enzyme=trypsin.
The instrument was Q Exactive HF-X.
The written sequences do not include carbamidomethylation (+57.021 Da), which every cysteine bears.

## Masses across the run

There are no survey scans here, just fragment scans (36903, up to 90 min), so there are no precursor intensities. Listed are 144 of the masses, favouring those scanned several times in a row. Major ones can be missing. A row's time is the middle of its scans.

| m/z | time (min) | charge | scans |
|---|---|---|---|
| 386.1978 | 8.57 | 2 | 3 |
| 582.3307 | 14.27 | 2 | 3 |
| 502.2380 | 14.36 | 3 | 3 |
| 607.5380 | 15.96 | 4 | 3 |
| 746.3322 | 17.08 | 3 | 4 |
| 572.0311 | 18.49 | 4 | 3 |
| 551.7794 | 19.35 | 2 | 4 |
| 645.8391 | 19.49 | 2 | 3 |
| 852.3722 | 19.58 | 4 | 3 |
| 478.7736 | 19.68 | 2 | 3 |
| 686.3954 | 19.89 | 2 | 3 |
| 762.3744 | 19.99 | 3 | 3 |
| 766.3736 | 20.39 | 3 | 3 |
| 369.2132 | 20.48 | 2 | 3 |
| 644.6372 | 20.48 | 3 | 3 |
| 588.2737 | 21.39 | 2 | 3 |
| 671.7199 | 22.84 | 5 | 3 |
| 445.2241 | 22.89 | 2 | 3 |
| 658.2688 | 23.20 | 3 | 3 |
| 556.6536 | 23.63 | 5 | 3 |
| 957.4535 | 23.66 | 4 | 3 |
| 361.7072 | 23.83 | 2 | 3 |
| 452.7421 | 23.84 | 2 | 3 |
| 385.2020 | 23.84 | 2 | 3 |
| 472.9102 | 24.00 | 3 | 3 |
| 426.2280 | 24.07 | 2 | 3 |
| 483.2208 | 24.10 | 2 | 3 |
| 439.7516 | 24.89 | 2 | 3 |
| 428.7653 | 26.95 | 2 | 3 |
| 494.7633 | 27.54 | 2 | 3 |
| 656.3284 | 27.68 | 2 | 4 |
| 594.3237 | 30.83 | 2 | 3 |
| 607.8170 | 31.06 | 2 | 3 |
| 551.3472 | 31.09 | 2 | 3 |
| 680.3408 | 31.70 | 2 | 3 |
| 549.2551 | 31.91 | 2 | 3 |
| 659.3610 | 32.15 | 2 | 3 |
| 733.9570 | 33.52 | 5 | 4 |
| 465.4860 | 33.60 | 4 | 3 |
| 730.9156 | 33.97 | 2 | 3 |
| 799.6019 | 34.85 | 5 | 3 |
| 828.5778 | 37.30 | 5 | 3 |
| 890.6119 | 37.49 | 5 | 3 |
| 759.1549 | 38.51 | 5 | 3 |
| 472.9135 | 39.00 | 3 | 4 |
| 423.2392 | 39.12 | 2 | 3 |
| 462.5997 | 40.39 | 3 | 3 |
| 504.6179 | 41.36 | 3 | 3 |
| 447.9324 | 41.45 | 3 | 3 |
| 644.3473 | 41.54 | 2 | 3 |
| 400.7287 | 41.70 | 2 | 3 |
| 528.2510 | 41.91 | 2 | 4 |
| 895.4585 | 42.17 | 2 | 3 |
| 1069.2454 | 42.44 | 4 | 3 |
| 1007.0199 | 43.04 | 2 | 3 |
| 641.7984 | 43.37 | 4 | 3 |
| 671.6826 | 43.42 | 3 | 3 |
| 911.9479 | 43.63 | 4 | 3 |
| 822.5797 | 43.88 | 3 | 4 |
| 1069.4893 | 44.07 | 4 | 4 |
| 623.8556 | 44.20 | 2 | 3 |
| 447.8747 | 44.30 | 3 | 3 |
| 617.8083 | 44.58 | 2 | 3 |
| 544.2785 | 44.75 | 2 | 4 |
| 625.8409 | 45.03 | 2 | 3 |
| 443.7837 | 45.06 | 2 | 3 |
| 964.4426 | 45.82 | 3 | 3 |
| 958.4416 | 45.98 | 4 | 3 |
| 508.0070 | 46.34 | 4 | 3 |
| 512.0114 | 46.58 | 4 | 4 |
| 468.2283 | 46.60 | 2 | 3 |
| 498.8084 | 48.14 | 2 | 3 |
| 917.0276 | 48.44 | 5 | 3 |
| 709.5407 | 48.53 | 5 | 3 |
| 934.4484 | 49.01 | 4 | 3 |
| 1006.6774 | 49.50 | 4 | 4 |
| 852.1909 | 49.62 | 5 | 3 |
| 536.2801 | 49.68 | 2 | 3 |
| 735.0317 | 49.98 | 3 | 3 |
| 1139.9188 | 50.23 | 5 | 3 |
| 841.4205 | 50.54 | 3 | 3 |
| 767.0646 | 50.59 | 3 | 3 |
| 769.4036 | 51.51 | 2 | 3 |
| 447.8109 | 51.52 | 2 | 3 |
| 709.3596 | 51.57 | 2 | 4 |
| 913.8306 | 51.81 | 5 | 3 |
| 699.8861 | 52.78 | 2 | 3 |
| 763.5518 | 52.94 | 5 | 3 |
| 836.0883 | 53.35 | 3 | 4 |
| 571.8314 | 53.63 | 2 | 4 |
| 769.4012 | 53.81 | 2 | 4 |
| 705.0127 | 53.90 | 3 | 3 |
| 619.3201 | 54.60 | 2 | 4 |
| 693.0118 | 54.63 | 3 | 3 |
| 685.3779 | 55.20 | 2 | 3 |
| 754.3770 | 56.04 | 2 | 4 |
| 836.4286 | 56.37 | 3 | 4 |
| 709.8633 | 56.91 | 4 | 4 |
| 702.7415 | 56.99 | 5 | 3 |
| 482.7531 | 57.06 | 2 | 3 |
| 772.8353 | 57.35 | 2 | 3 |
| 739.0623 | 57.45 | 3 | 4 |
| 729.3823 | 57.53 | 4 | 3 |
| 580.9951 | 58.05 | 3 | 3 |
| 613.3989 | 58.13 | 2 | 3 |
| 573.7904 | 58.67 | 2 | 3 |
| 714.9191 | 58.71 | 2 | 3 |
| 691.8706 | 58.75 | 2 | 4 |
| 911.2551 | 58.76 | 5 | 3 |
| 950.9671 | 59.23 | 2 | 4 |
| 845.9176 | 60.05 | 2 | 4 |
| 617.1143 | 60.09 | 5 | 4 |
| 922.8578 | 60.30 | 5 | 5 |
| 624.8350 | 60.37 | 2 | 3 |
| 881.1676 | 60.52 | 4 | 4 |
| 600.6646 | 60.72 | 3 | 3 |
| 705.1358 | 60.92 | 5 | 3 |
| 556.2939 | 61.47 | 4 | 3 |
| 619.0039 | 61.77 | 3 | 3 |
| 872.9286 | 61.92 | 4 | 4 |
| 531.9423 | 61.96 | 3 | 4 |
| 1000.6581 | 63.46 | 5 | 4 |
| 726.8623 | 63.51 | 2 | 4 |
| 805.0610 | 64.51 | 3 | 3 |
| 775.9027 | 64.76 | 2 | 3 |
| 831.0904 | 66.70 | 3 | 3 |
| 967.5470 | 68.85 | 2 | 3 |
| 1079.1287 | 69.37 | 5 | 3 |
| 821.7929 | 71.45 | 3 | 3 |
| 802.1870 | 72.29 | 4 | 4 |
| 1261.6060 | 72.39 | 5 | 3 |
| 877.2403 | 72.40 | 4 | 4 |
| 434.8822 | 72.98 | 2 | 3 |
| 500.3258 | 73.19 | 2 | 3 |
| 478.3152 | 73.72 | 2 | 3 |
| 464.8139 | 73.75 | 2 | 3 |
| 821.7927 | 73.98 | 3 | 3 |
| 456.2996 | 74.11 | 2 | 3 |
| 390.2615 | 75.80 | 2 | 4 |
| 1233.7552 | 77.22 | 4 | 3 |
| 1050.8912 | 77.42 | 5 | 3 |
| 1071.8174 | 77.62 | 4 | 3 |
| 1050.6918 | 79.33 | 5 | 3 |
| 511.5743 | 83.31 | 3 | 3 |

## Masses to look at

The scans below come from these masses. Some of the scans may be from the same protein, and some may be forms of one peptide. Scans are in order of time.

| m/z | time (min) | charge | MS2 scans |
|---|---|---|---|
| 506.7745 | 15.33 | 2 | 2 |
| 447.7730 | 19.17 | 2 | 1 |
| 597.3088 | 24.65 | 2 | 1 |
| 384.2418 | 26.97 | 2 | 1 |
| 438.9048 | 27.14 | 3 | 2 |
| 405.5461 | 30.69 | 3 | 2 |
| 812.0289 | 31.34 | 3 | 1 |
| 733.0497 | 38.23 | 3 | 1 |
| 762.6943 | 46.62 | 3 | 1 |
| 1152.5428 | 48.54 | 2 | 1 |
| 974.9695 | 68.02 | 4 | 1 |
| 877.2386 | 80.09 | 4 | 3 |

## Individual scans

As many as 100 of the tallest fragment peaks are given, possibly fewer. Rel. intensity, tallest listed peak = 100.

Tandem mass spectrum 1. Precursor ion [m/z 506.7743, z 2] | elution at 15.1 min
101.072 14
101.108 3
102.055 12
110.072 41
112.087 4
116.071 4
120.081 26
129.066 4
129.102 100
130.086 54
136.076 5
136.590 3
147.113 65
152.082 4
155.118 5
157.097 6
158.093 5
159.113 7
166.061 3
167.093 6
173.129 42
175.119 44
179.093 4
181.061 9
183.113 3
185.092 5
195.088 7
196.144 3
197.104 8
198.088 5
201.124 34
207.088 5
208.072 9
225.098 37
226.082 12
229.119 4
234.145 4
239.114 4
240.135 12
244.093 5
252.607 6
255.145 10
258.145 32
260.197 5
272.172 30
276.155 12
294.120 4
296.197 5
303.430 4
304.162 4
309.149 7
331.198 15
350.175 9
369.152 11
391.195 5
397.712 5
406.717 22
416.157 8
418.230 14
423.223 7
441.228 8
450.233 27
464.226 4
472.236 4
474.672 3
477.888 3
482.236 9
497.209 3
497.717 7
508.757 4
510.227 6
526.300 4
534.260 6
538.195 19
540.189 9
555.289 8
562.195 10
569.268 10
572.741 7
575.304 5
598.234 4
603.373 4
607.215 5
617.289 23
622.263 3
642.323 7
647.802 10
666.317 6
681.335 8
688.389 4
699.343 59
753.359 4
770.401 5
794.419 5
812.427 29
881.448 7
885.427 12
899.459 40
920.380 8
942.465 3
Assignment: ISIGSHSPSK
ID confidence: confident, 99%
Explained peaks: 147.11 -> y1, 234.15 -> y2, 331.20 -> y3, 418.23 -> y4, 555.29 -> y5, 642.32 -> y6, 699.34 -> y7, 350.18 -> y7^2, 812.43 -> y8, 406.72 -> y8^2, 899.46 -> y9, 450.23 -> y9^2, 201.12 -> b2, 129.10 -> y1-H2O, 130.09 -> y1-NH3, 681.34 -> y7-H2O, 794.42 -> y8-H2O, 397.71 -> y8-H2O^2, 881.45 -> y9-H2O, 441.23 -> y9-H2O^2, 183.11 -> b2-H2O, 296.20 -> b3-H2O, 173.13 -> a2, 157.10 -> internal SP-CO, 185.09 -> internal SP, 197.10 -> internal SH-CO, 207.09 -> internal SH-H2O, 225.10 -> internal SH, 240.14 -> internal SIG-H2O, 258.15 -> internal SIG, 369.15 -> internal GSHS, 101.11 -> imm K, 110.07 -> imm H

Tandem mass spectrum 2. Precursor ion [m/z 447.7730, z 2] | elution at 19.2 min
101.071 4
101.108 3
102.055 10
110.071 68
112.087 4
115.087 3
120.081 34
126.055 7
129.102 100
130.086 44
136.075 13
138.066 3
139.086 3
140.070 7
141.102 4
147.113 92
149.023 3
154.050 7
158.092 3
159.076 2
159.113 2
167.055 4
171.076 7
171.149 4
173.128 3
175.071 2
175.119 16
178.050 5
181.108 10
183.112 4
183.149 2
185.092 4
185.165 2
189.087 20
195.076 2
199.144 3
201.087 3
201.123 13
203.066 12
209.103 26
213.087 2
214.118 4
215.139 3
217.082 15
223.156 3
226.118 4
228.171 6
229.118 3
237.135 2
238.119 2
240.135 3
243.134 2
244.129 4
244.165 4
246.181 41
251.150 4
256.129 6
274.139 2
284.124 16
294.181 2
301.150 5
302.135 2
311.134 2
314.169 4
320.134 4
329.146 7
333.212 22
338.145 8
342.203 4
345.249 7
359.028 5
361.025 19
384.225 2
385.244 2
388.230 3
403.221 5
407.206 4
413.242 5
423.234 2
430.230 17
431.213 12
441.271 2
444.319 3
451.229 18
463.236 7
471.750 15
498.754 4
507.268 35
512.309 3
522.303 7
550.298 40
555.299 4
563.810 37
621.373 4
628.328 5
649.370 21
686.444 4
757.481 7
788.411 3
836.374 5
Assignment: HAELVVVK
ID confidence: confident, 99%
Explained peaks: 147.11 -> y1, 246.18 -> y2, 345.25 -> y3, 444.32 -> y4, 686.44 -> y6, 757.48 -> y7, 209.10 -> b2, 338.15 -> b3, 451.23 -> b4, 226.12 -> b4^2, 550.30 -> b5, 649.37 -> b6, 129.10 -> y1-H2O, 130.09 -> y1-NH3, 228.17 -> y2-H2O, 320.13 -> b3-H2O, 181.11 -> a2, 423.23 -> a4, 522.30 -> a5, 621.37 -> a6, 314.17 -> internal AEL, 342.20 -> internal ELV, 413.24 -> internal AELV, 441.27 -> internal ELVV, 101.11 -> imm K, 102.06 -> imm E, 110.07 -> imm H

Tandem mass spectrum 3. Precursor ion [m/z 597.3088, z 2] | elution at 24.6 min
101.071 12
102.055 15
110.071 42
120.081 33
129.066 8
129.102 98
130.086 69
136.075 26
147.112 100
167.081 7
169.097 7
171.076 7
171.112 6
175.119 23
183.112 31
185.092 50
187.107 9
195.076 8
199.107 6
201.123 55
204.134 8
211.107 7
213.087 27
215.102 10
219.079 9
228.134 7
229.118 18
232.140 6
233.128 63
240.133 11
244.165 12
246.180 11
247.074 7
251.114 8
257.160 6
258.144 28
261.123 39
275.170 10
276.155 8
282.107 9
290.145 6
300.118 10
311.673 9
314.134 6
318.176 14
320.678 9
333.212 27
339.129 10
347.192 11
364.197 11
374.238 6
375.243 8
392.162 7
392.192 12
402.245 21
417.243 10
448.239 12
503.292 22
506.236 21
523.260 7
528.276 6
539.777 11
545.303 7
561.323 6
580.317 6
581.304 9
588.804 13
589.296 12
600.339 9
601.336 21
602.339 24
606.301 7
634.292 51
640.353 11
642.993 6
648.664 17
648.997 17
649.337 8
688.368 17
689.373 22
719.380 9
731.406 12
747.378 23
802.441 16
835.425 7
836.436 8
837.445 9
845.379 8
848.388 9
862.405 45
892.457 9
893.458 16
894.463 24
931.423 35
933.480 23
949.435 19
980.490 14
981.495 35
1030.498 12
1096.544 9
Assignment: PYMASVQVNGK
ID confidence: probable, 90%
Explained peaks: 147.11 -> y1, 204.13 -> y2, 318.18 -> y3, 417.24 -> y4, 545.30 -> y5, 731.41 -> y7, 802.44 -> y8, 933.48 -> y9, 1096.54 -> y10, 261.12 -> b2, 392.16 -> b3, 129.10 -> y1-H2O, 130.09 -> y1-NH3, 187.11 -> y2-NH3, 528.28 -> y5-NH3, 233.13 -> a2, 240.13 -> internal ASV-H2O, 258.14 -> internal ASV, 101.07 -> imm Q, 136.08 -> imm Y

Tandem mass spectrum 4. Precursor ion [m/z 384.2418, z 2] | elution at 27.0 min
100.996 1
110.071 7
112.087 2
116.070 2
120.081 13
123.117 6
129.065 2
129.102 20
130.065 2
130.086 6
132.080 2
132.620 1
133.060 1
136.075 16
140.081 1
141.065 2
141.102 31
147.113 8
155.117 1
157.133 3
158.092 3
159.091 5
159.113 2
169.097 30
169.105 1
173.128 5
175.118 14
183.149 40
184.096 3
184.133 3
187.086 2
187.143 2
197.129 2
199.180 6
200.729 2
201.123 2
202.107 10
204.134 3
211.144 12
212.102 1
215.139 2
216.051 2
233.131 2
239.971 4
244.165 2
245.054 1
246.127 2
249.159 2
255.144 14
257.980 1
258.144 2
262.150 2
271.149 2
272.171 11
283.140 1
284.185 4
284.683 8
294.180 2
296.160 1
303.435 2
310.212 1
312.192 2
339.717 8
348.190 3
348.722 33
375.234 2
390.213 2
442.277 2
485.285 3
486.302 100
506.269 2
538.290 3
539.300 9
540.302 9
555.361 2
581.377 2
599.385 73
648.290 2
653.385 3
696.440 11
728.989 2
Assignment: APITLPR
ID confidence: confident, 98%
Explained peaks: 175.12 -> y1, 272.17 -> y2, 486.30 -> y4, 599.39 -> y5, 696.44 -> y6, 348.72 -> y6^2, 169.10 -> b2, 158.09 -> y1-NH3, 255.14 -> y2-NH3, 581.38 -> y5-H2O, 339.72 -> y6-H2O^2, 141.10 -> a2, 375.23 -> parent-H2O^2, 183.15 -> internal PI-CO, 187.14 -> internal IT-CO, 197.13 -> internal IT-H2O, 211.14 -> internal PI, 215.14 -> internal IT, 294.18 -> internal PIT-H2O, 312.19 -> internal PIT, 112.09 -> imm R-NH3

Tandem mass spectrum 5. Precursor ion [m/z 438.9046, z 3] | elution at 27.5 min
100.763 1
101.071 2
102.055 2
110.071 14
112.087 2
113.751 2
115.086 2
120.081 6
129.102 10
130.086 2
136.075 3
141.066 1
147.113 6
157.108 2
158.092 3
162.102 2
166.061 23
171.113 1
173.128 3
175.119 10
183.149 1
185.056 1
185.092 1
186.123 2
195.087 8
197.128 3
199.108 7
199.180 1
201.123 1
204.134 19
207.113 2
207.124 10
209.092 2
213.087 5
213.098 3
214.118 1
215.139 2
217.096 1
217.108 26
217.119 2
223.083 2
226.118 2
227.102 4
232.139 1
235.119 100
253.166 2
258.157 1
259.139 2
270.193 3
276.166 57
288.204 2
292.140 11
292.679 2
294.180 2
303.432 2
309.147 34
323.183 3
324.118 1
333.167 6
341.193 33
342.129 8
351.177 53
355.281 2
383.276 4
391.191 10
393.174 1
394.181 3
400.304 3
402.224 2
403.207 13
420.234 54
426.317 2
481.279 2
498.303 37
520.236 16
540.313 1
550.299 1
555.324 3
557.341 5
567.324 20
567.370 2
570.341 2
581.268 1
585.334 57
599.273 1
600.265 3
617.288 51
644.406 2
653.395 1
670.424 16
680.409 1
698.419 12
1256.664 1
Assignment: RLLDSLPEDTR
ID confidence: confident, 99%
Explained peaks: 175.12 -> y1, 276.17 -> y2, 391.19 -> y3, 520.24 -> y4, 617.29 -> y5, 309.15 -> y5^2, 270.19 -> b2, 383.28 -> b3, 498.30 -> b4, 585.33 -> b5, 698.42 -> b6, 157.11 -> y1-H2O, 158.09 -> y1-NH3, 258.16 -> y2-H2O, 259.14 -> y2-NH3, 599.27 -> y5-H2O, 600.27 -> y5-NH3, 253.17 -> b2-NH3, 481.28 -> b4-NH3, 567.32 -> b5-H2O, 680.41 -> b6-H2O, 355.28 -> a3, 557.34 -> a5, 670.42 -> a6, 324.12 -> internal PED-H2O, 342.13 -> internal PED, 102.06 -> imm E, 112.09 -> imm R-NH3

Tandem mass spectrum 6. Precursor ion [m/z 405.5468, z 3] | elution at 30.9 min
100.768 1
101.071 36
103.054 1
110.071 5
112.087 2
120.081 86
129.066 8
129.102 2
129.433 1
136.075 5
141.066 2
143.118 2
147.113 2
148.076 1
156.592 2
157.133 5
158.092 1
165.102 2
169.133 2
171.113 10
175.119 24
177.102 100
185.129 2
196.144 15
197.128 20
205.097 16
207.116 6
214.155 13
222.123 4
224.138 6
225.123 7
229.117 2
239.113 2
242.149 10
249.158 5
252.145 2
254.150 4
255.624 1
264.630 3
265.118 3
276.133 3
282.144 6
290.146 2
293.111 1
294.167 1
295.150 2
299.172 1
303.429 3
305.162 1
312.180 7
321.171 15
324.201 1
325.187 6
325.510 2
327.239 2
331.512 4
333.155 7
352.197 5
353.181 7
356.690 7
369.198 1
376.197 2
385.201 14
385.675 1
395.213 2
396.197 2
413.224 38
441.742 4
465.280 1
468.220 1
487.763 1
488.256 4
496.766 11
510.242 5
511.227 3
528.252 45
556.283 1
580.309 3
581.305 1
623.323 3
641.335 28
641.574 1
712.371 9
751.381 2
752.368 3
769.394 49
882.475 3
Assignment: GFQLGALDTHR
ID confidence: confident, 99%
Explained peaks: 175.12 -> y1, 312.18 -> y2, 156.59 -> y2^2, 413.22 -> y3, 207.12 -> y3^2, 528.25 -> y4, 264.63 -> y4^2, 641.34 -> y5, 321.17 -> y5^2, 712.37 -> y6, 356.69 -> y6^2, 769.39 -> y7, 385.20 -> y7^2, 882.48 -> y8, 441.74 -> y8^2, 205.10 -> b2, 333.16 -> b3, 158.09 -> y1-NH3, 294.17 -> y2-H2O, 295.15 -> y2-NH3, 395.21 -> y3-H2O, 396.20 -> y3-NH3, 510.24 -> y4-H2O, 511.23 -> y4-NH3, 255.62 -> y4-H2O^2, 623.32 -> y5-H2O, 751.38 -> y7-H2O, 752.37 -> y7-NH3, 376.20 -> y7-H2O^2, 496.77 -> y9-H2O^2, 556.28 -> b6-H2O, 177.10 -> a2, 305.16 -> a3, 129.07 -> internal GA, 143.12 -> internal LG-CO, 157.13 -> internal AL-CO, 171.11 -> internal LG, 185.13 -> internal AL, 214.16 -> internal QL-CO, 229.12 -> internal LD, 239.11 -> internal TH, 242.15 -> internal QL, 276.13 -> internal FQ, 299.17 -> internal QLG, 101.07 -> imm Q, 110.07 -> imm H, 112.09 -> imm R-NH3, 120.08 -> imm F

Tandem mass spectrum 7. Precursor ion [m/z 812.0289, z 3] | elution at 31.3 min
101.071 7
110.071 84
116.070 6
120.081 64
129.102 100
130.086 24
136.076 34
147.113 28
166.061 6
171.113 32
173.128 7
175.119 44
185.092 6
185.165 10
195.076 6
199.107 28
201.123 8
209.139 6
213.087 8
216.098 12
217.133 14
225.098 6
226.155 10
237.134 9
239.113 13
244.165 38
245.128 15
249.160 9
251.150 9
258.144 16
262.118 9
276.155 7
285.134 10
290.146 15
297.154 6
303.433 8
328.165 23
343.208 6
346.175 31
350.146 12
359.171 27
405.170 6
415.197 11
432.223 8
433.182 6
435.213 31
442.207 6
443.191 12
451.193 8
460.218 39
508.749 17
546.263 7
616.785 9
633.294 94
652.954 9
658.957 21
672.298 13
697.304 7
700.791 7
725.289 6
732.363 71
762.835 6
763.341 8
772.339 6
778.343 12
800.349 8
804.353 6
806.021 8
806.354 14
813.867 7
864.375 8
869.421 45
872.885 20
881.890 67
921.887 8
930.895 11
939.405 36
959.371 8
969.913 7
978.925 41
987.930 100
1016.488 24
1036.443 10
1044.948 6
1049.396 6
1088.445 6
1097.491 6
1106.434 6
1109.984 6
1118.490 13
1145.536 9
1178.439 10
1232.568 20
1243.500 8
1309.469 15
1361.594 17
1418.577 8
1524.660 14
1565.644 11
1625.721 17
Assignment: TPFNPN(+0.98)HTYESEFHVSQNER
ID confidence: confident, 98%
Explained peaks: 175.12 -> y1, 546.26 -> y4, 633.29 -> y5, 732.36 -> y6, 869.42 -> y7, 435.21 -> y7^2, 1016.49 -> y8, 508.75 -> y8^2, 1145.54 -> y9, 1232.57 -> y10, 616.79 -> y10^2, 1361.59 -> y11, 1524.66 -> y12, 762.84 -> y12^2, 1625.72 -> y13, 881.89 -> y14^2, 939.41 -> y15^2, 987.93 -> y16^2, 1044.95 -> y17^2, 1118.49 -> y18^2, 778.34 -> y19^3, 199.11 -> b2, 346.18 -> b3, 460.22 -> b4, 672.30 -> b6, 1418.58 -> b12, 1565.64 -> b13, 804.35 -> y13-H2O^2, 872.89 -> y14-H2O^2, 930.90 -> y15-NH3^2, 978.93 -> y16-H2O^2, 1036.44 -> y17-NH3^2, 1109.98 -> y18-NH3^2, 328.17 -> b3-H2O, 442.21 -> b4-H2O, 443.19 -> b4-NH3, 700.79 -> b12-H2O^2, 171.11 -> a2, 432.22 -> a4, 806.02 -> parent-H2O^3, 806.35 -> parent-NH3^3, 185.09 -> internal PN(+0.98)-CO, 209.14 -> internal HV-CO, 213.09 -> internal PN(+0.98), 216.10 -> internal SQ, 217.13 -> internal PF-CO, 237.13 -> internal HV, 239.11 -> internal HT, 245.13 -> internal PF, 262.12 -> internal FN, 285.13 -> internal FH, 350.15 -> internal PN(+0.98)H, 359.17 -> internal PFN, 451.19 -> internal PN(+0.98)HT, 101.07 -> imm Q, 110.07 -> imm H, 120.08 -> imm F, 136.08 -> imm Y, 763.34 -> y12^2 M+1

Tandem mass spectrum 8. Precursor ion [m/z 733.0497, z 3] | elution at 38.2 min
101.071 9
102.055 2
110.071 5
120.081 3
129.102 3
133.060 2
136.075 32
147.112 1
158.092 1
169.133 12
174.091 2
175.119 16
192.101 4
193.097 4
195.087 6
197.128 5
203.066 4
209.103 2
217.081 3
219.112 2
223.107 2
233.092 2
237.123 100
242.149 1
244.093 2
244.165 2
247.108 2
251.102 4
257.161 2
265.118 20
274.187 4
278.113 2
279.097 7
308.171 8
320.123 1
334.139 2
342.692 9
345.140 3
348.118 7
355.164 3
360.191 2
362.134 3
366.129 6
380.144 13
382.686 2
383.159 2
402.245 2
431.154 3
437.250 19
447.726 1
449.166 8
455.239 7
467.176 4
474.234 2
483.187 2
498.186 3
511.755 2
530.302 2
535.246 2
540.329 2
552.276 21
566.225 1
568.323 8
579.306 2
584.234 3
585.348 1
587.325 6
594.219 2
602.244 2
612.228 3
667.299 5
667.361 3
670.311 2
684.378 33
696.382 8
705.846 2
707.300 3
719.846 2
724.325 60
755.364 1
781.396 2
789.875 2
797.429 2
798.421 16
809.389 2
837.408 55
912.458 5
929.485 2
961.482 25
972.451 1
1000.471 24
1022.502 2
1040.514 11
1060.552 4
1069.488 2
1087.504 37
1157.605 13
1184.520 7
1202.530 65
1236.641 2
Assignment: GHLFLQTDQPVYNPGQQVR
ID confidence: probable, 90%
Explained peaks: 175.12 -> y1, 274.19 -> y2, 402.25 -> y3, 530.30 -> y4, 587.33 -> y5, 684.38 -> y6, 342.69 -> y6^2, 798.42 -> y7, 961.48 -> y8, 1060.55 -> y9, 1157.61 -> y10, 579.31 -> y10^2, 195.09 -> b2, 308.17 -> b3, 455.24 -> b4, 568.32 -> b5, 696.38 -> b6, 797.43 -> b7, 912.46 -> b8, 1040.51 -> b9, 1236.64 -> b11, 158.09 -> y1-NH3, 257.16 -> y2-NH3, 781.40 -> y7-NH3, 447.73 -> b8-H2O^2, 1022.50 -> b9-H2O, 511.76 -> b9-H2O^2, 540.33 -> a5, 345.14 -> internal QTD, 360.19 -> internal PVY, 474.23 -> internal PVYN, 101.07 -> imm Q, 110.07 -> imm H, 120.08 -> imm F, 136.08 -> imm Y
Further peaks fit a co-eluting peptide: TYDSYLGDDYVR (2+, m/z 733.82): 265.12 -> b2, 380.14 -> b3, 437.25 -> y3, 467.18 -> b4, 552.28 -> y4, 667.30 -> y5, 724.33 -> y6, 837.41 -> y7, 1000.47 -> y8, 1087.50 -> y9, 1202.53 -> y10

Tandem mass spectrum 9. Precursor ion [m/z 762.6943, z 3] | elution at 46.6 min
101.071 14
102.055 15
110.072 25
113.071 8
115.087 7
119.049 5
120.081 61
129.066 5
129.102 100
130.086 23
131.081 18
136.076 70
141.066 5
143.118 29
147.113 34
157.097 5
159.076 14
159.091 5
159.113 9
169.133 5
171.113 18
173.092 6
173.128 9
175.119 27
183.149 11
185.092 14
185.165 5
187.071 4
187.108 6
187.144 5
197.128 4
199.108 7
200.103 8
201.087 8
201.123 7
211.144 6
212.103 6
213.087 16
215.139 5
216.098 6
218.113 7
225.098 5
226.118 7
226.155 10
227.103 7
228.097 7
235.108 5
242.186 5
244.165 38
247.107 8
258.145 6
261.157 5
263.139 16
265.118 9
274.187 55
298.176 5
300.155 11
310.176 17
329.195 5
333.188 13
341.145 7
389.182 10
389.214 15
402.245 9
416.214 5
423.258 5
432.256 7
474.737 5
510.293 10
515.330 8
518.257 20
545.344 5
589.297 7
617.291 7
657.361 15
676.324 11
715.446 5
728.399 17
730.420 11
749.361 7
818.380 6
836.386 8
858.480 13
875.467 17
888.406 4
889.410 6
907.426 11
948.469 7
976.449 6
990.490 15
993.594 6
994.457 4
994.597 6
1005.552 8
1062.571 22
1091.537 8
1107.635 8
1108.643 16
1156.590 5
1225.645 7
Assignment: GTSVD(-18.01)GHSLASSNTDFAFSLYK
ID confidence: possible, 45%
Could also be: GTSVDGHS(-18.01)LASSNTDFAFSLYK (unlikely, 25%); GTS(-18.01)VDGHSLASSNTDFAFSLYK (unlikely, 15%)
The site of the modification is ambiguous.
Explained peaks for the leading candidate: 147.11 -> y1, 310.18 -> y2, 423.26 -> y3, 510.29 -> y4, 657.36 -> y5, 728.40 -> y6, 875.47 -> y7, 990.49 -> y8, 1091.54 -> y9, 159.08 -> b2, 836.39 -> b9, 907.43 -> b10, 994.46 -> b11, 129.10 -> y1-H2O, 130.09 -> y1-NH3, 141.07 -> b2-H2O, 228.10 -> b3-H2O, 818.38 -> b9-H2O, 889.41 -> b10-H2O, 976.45 -> b11-H2O, 131.08 -> a2, 218.11 -> a3, 341.15 -> internal SVD(-18.01)G, 110.07 -> imm H, 120.08 -> imm F, 136.08 -> imm Y

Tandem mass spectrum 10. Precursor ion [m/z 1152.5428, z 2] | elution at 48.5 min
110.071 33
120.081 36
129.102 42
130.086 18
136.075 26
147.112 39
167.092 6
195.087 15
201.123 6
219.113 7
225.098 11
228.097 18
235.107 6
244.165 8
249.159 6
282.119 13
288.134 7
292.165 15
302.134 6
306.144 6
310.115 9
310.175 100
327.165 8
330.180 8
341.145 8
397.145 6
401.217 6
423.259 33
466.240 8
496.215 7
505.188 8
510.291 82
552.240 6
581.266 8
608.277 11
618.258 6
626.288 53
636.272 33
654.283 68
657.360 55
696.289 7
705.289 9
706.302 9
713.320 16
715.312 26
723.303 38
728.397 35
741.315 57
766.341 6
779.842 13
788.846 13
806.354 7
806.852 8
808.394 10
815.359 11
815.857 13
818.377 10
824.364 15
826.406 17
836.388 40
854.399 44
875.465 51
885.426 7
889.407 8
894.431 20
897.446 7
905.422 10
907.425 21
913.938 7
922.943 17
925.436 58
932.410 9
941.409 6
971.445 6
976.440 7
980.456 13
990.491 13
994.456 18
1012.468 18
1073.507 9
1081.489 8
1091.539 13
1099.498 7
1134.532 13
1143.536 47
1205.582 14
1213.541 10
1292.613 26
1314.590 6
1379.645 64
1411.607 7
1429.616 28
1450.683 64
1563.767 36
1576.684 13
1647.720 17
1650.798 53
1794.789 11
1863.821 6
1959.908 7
Assignment: GTSVDGHSLASSNTDFAFSLYK
ID confidence: confident, 99%
Explained peaks: 147.11 -> y1, 310.18 -> y2, 423.26 -> y3, 510.29 -> y4, 657.36 -> y5, 728.40 -> y6, 875.47 -> y7, 990.49 -> y8, 1091.54 -> y9, 1205.58 -> y10, 1292.61 -> y11, 1379.65 -> y12, 1450.68 -> y13, 1563.77 -> y14, 1650.80 -> y15, 894.43 -> y16^2, 922.94 -> y17^2, 1959.91 -> y18, 980.46 -> y18^2, 1073.51 -> y20^2, 654.28 -> b7, 741.32 -> b8, 854.40 -> b9, 925.44 -> b10, 1012.47 -> b11, 1099.50 -> b12, 1213.54 -> b13, 1314.59 -> b14, 1429.62 -> b15, 715.31 -> b15^2, 1576.68 -> b16, 788.85 -> b16^2, 1647.72 -> b17, 824.36 -> b17^2, 1794.79 -> b18, 941.41 -> b19^2, 129.10 -> y1-H2O, 130.09 -> y1-NH3, 292.17 -> y2-H2O, 885.43 -> y16-H2O^2, 913.94 -> y17-H2O^2, 971.45 -> y18-H2O^2, 228.10 -> b3-H2O, 327.17 -> b4-H2O, 636.27 -> b7-H2O, 723.30 -> b8-H2O, 836.39 -> b9-H2O, 907.43 -> b10-H2O, 994.46 -> b11-H2O, 1081.49 -> b12-H2O, 1411.61 -> b15-H2O, 706.30 -> b15-H2O^2, 779.84 -> b16-H2O^2, 815.36 -> b17-H2O^2, 815.86 -> b17-NH3^2, 1863.82 -> b19-H2O, 932.41 -> b19-H2O^2, 626.29 -> a7, 713.32 -> a8, 826.41 -> a9, 897.45 -> a10, 1143.54 -> parent-H2O^2, 167.09 -> internal GH-CO, 195.09 -> internal GH, 201.12 -> internal SL, 219.11 -> internal FA, 225.10 -> internal HS, 235.11 -> internal FS, 282.12 -> internal GHS, 288.13 -> internal AFS-H2O, 302.13 -> internal SVD, 306.14 -> internal AFS, 310.12 -> internal DGH, 397.15 -> internal DGHS, 110.07 -> imm H, 120.08 -> imm F, 136.08 -> imm Y

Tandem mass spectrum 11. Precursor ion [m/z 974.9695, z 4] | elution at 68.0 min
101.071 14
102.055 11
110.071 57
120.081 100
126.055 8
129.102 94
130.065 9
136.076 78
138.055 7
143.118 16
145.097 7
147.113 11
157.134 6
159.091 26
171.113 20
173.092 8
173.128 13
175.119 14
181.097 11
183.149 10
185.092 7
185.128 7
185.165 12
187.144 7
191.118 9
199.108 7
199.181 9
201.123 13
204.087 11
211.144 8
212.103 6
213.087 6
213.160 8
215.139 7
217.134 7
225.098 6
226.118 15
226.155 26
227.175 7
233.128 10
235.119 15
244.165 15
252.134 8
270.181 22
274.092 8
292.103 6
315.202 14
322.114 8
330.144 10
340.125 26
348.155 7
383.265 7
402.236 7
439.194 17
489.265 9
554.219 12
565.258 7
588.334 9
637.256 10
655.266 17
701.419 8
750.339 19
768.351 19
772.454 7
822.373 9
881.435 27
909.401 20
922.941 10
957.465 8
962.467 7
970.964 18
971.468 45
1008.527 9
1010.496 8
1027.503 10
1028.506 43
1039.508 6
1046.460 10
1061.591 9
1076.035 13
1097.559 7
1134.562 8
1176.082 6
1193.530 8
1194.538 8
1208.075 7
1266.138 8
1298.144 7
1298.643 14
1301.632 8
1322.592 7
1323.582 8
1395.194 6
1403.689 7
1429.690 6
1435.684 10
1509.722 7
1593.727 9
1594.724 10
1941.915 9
Assignment: DSHVDTILFPTAWM(+15.99)NVLPHLSAIEFHSAWAMGMR
ID confidence: confident, 98%
Explained peaks: 175.12 -> y1, 565.26 -> y5, 822.37 -> y7, 909.40 -> y8, 1046.46 -> y9, 1193.53 -> y10, 1593.73 -> y14, 970.96 -> y17^2, 340.13 -> b3, 439.19 -> b4, 554.22 -> b5, 655.27 -> b6, 768.35 -> b7, 881.44 -> b8, 1028.51 -> b9, 1027.50 -> b18^2, 322.11 -> b3-H2O, 637.26 -> b6-H2O, 750.34 -> b7-H2O, 1010.50 -> b9-H2O, 102.06 -> imm E, 110.07 -> imm H, 120.08 -> imm F, 159.09 -> imm W, 1194.54 -> y10 M+1, 1594.72 -> y14 M+1

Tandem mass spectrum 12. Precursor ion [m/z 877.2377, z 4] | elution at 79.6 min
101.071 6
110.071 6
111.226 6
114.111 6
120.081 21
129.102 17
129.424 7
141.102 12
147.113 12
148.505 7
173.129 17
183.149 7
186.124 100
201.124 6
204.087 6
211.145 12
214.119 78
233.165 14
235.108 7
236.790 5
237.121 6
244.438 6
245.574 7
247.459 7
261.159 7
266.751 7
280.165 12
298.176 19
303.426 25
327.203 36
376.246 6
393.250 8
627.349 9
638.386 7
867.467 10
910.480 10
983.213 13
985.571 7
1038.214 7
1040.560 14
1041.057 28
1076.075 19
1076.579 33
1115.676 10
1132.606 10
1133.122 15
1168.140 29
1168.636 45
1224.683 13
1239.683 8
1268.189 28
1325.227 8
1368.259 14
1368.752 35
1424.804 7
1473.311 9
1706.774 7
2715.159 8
Assignment: NVIFSPLSISIALAFLSLGAHDHTVTEILEGLK
ID confidence: probable, 90%
Explained peaks: 147.11 -> y1, 1239.68 -> y11, 910.48 -> y17^2, 1040.56 -> y19^2, 1076.08 -> y20^2, 1132.61 -> y21^2, 1168.14 -> y22^2, 1224.68 -> y23^2, 1268.19 -> y24^2, 1368.26 -> y26^2, 1424.80 -> y27^2, 1473.31 -> y28^2, 214.12 -> b2, 327.20 -> b3, 983.21 -> b28^3, 129.10 -> y1-H2O, 186.12 -> a2, 173.13 -> internal LS-CO, 183.15 -> internal PL-CO, 201.12 -> internal LS, 211.15 -> internal PL, 233.17 -> internal IF-CO, 235.11 -> internal FS, 261.16 -> internal IF, 280.17 -> internal SPL-H2O, 298.18 -> internal SPL, 110.07 -> imm H, 120.08 -> imm F, 1041.06 -> y19^2 M+1, 1076.58 -> y20^2 M+1, 1168.64 -> y22^2 M+1, 1368.75 -> y26^2 M+1

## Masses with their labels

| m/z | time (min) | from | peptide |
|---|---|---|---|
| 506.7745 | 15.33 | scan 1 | ISIGSHSPSK |
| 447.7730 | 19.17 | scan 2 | HAELVVVK |
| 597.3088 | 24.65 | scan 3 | PYMASVQVNGK |
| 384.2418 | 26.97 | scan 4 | APITLPR |
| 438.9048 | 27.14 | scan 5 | RLLDSLPEDTR |
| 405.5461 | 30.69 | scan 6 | GFQLGALDTHR |
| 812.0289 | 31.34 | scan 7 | TPFNPN(+0.98)HTYESEFHVSQNER |
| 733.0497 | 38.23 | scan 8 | GHLFLQTDQPVYNPGQQVR |
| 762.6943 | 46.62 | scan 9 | GTSVD(-18.01)GHSLASSNTDFAFSLYK (site uncertain) |
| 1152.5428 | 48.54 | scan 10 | GTSVDGHSLASSNTDFAFSLYK |
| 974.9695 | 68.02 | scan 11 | DSHVDTILFPTAWM(+15.99)NVLPHLSAIEFHSAWAMGMR |
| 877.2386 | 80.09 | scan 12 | NVIFSPLSISIALAFLSLGAHDHTVTEILEGLK |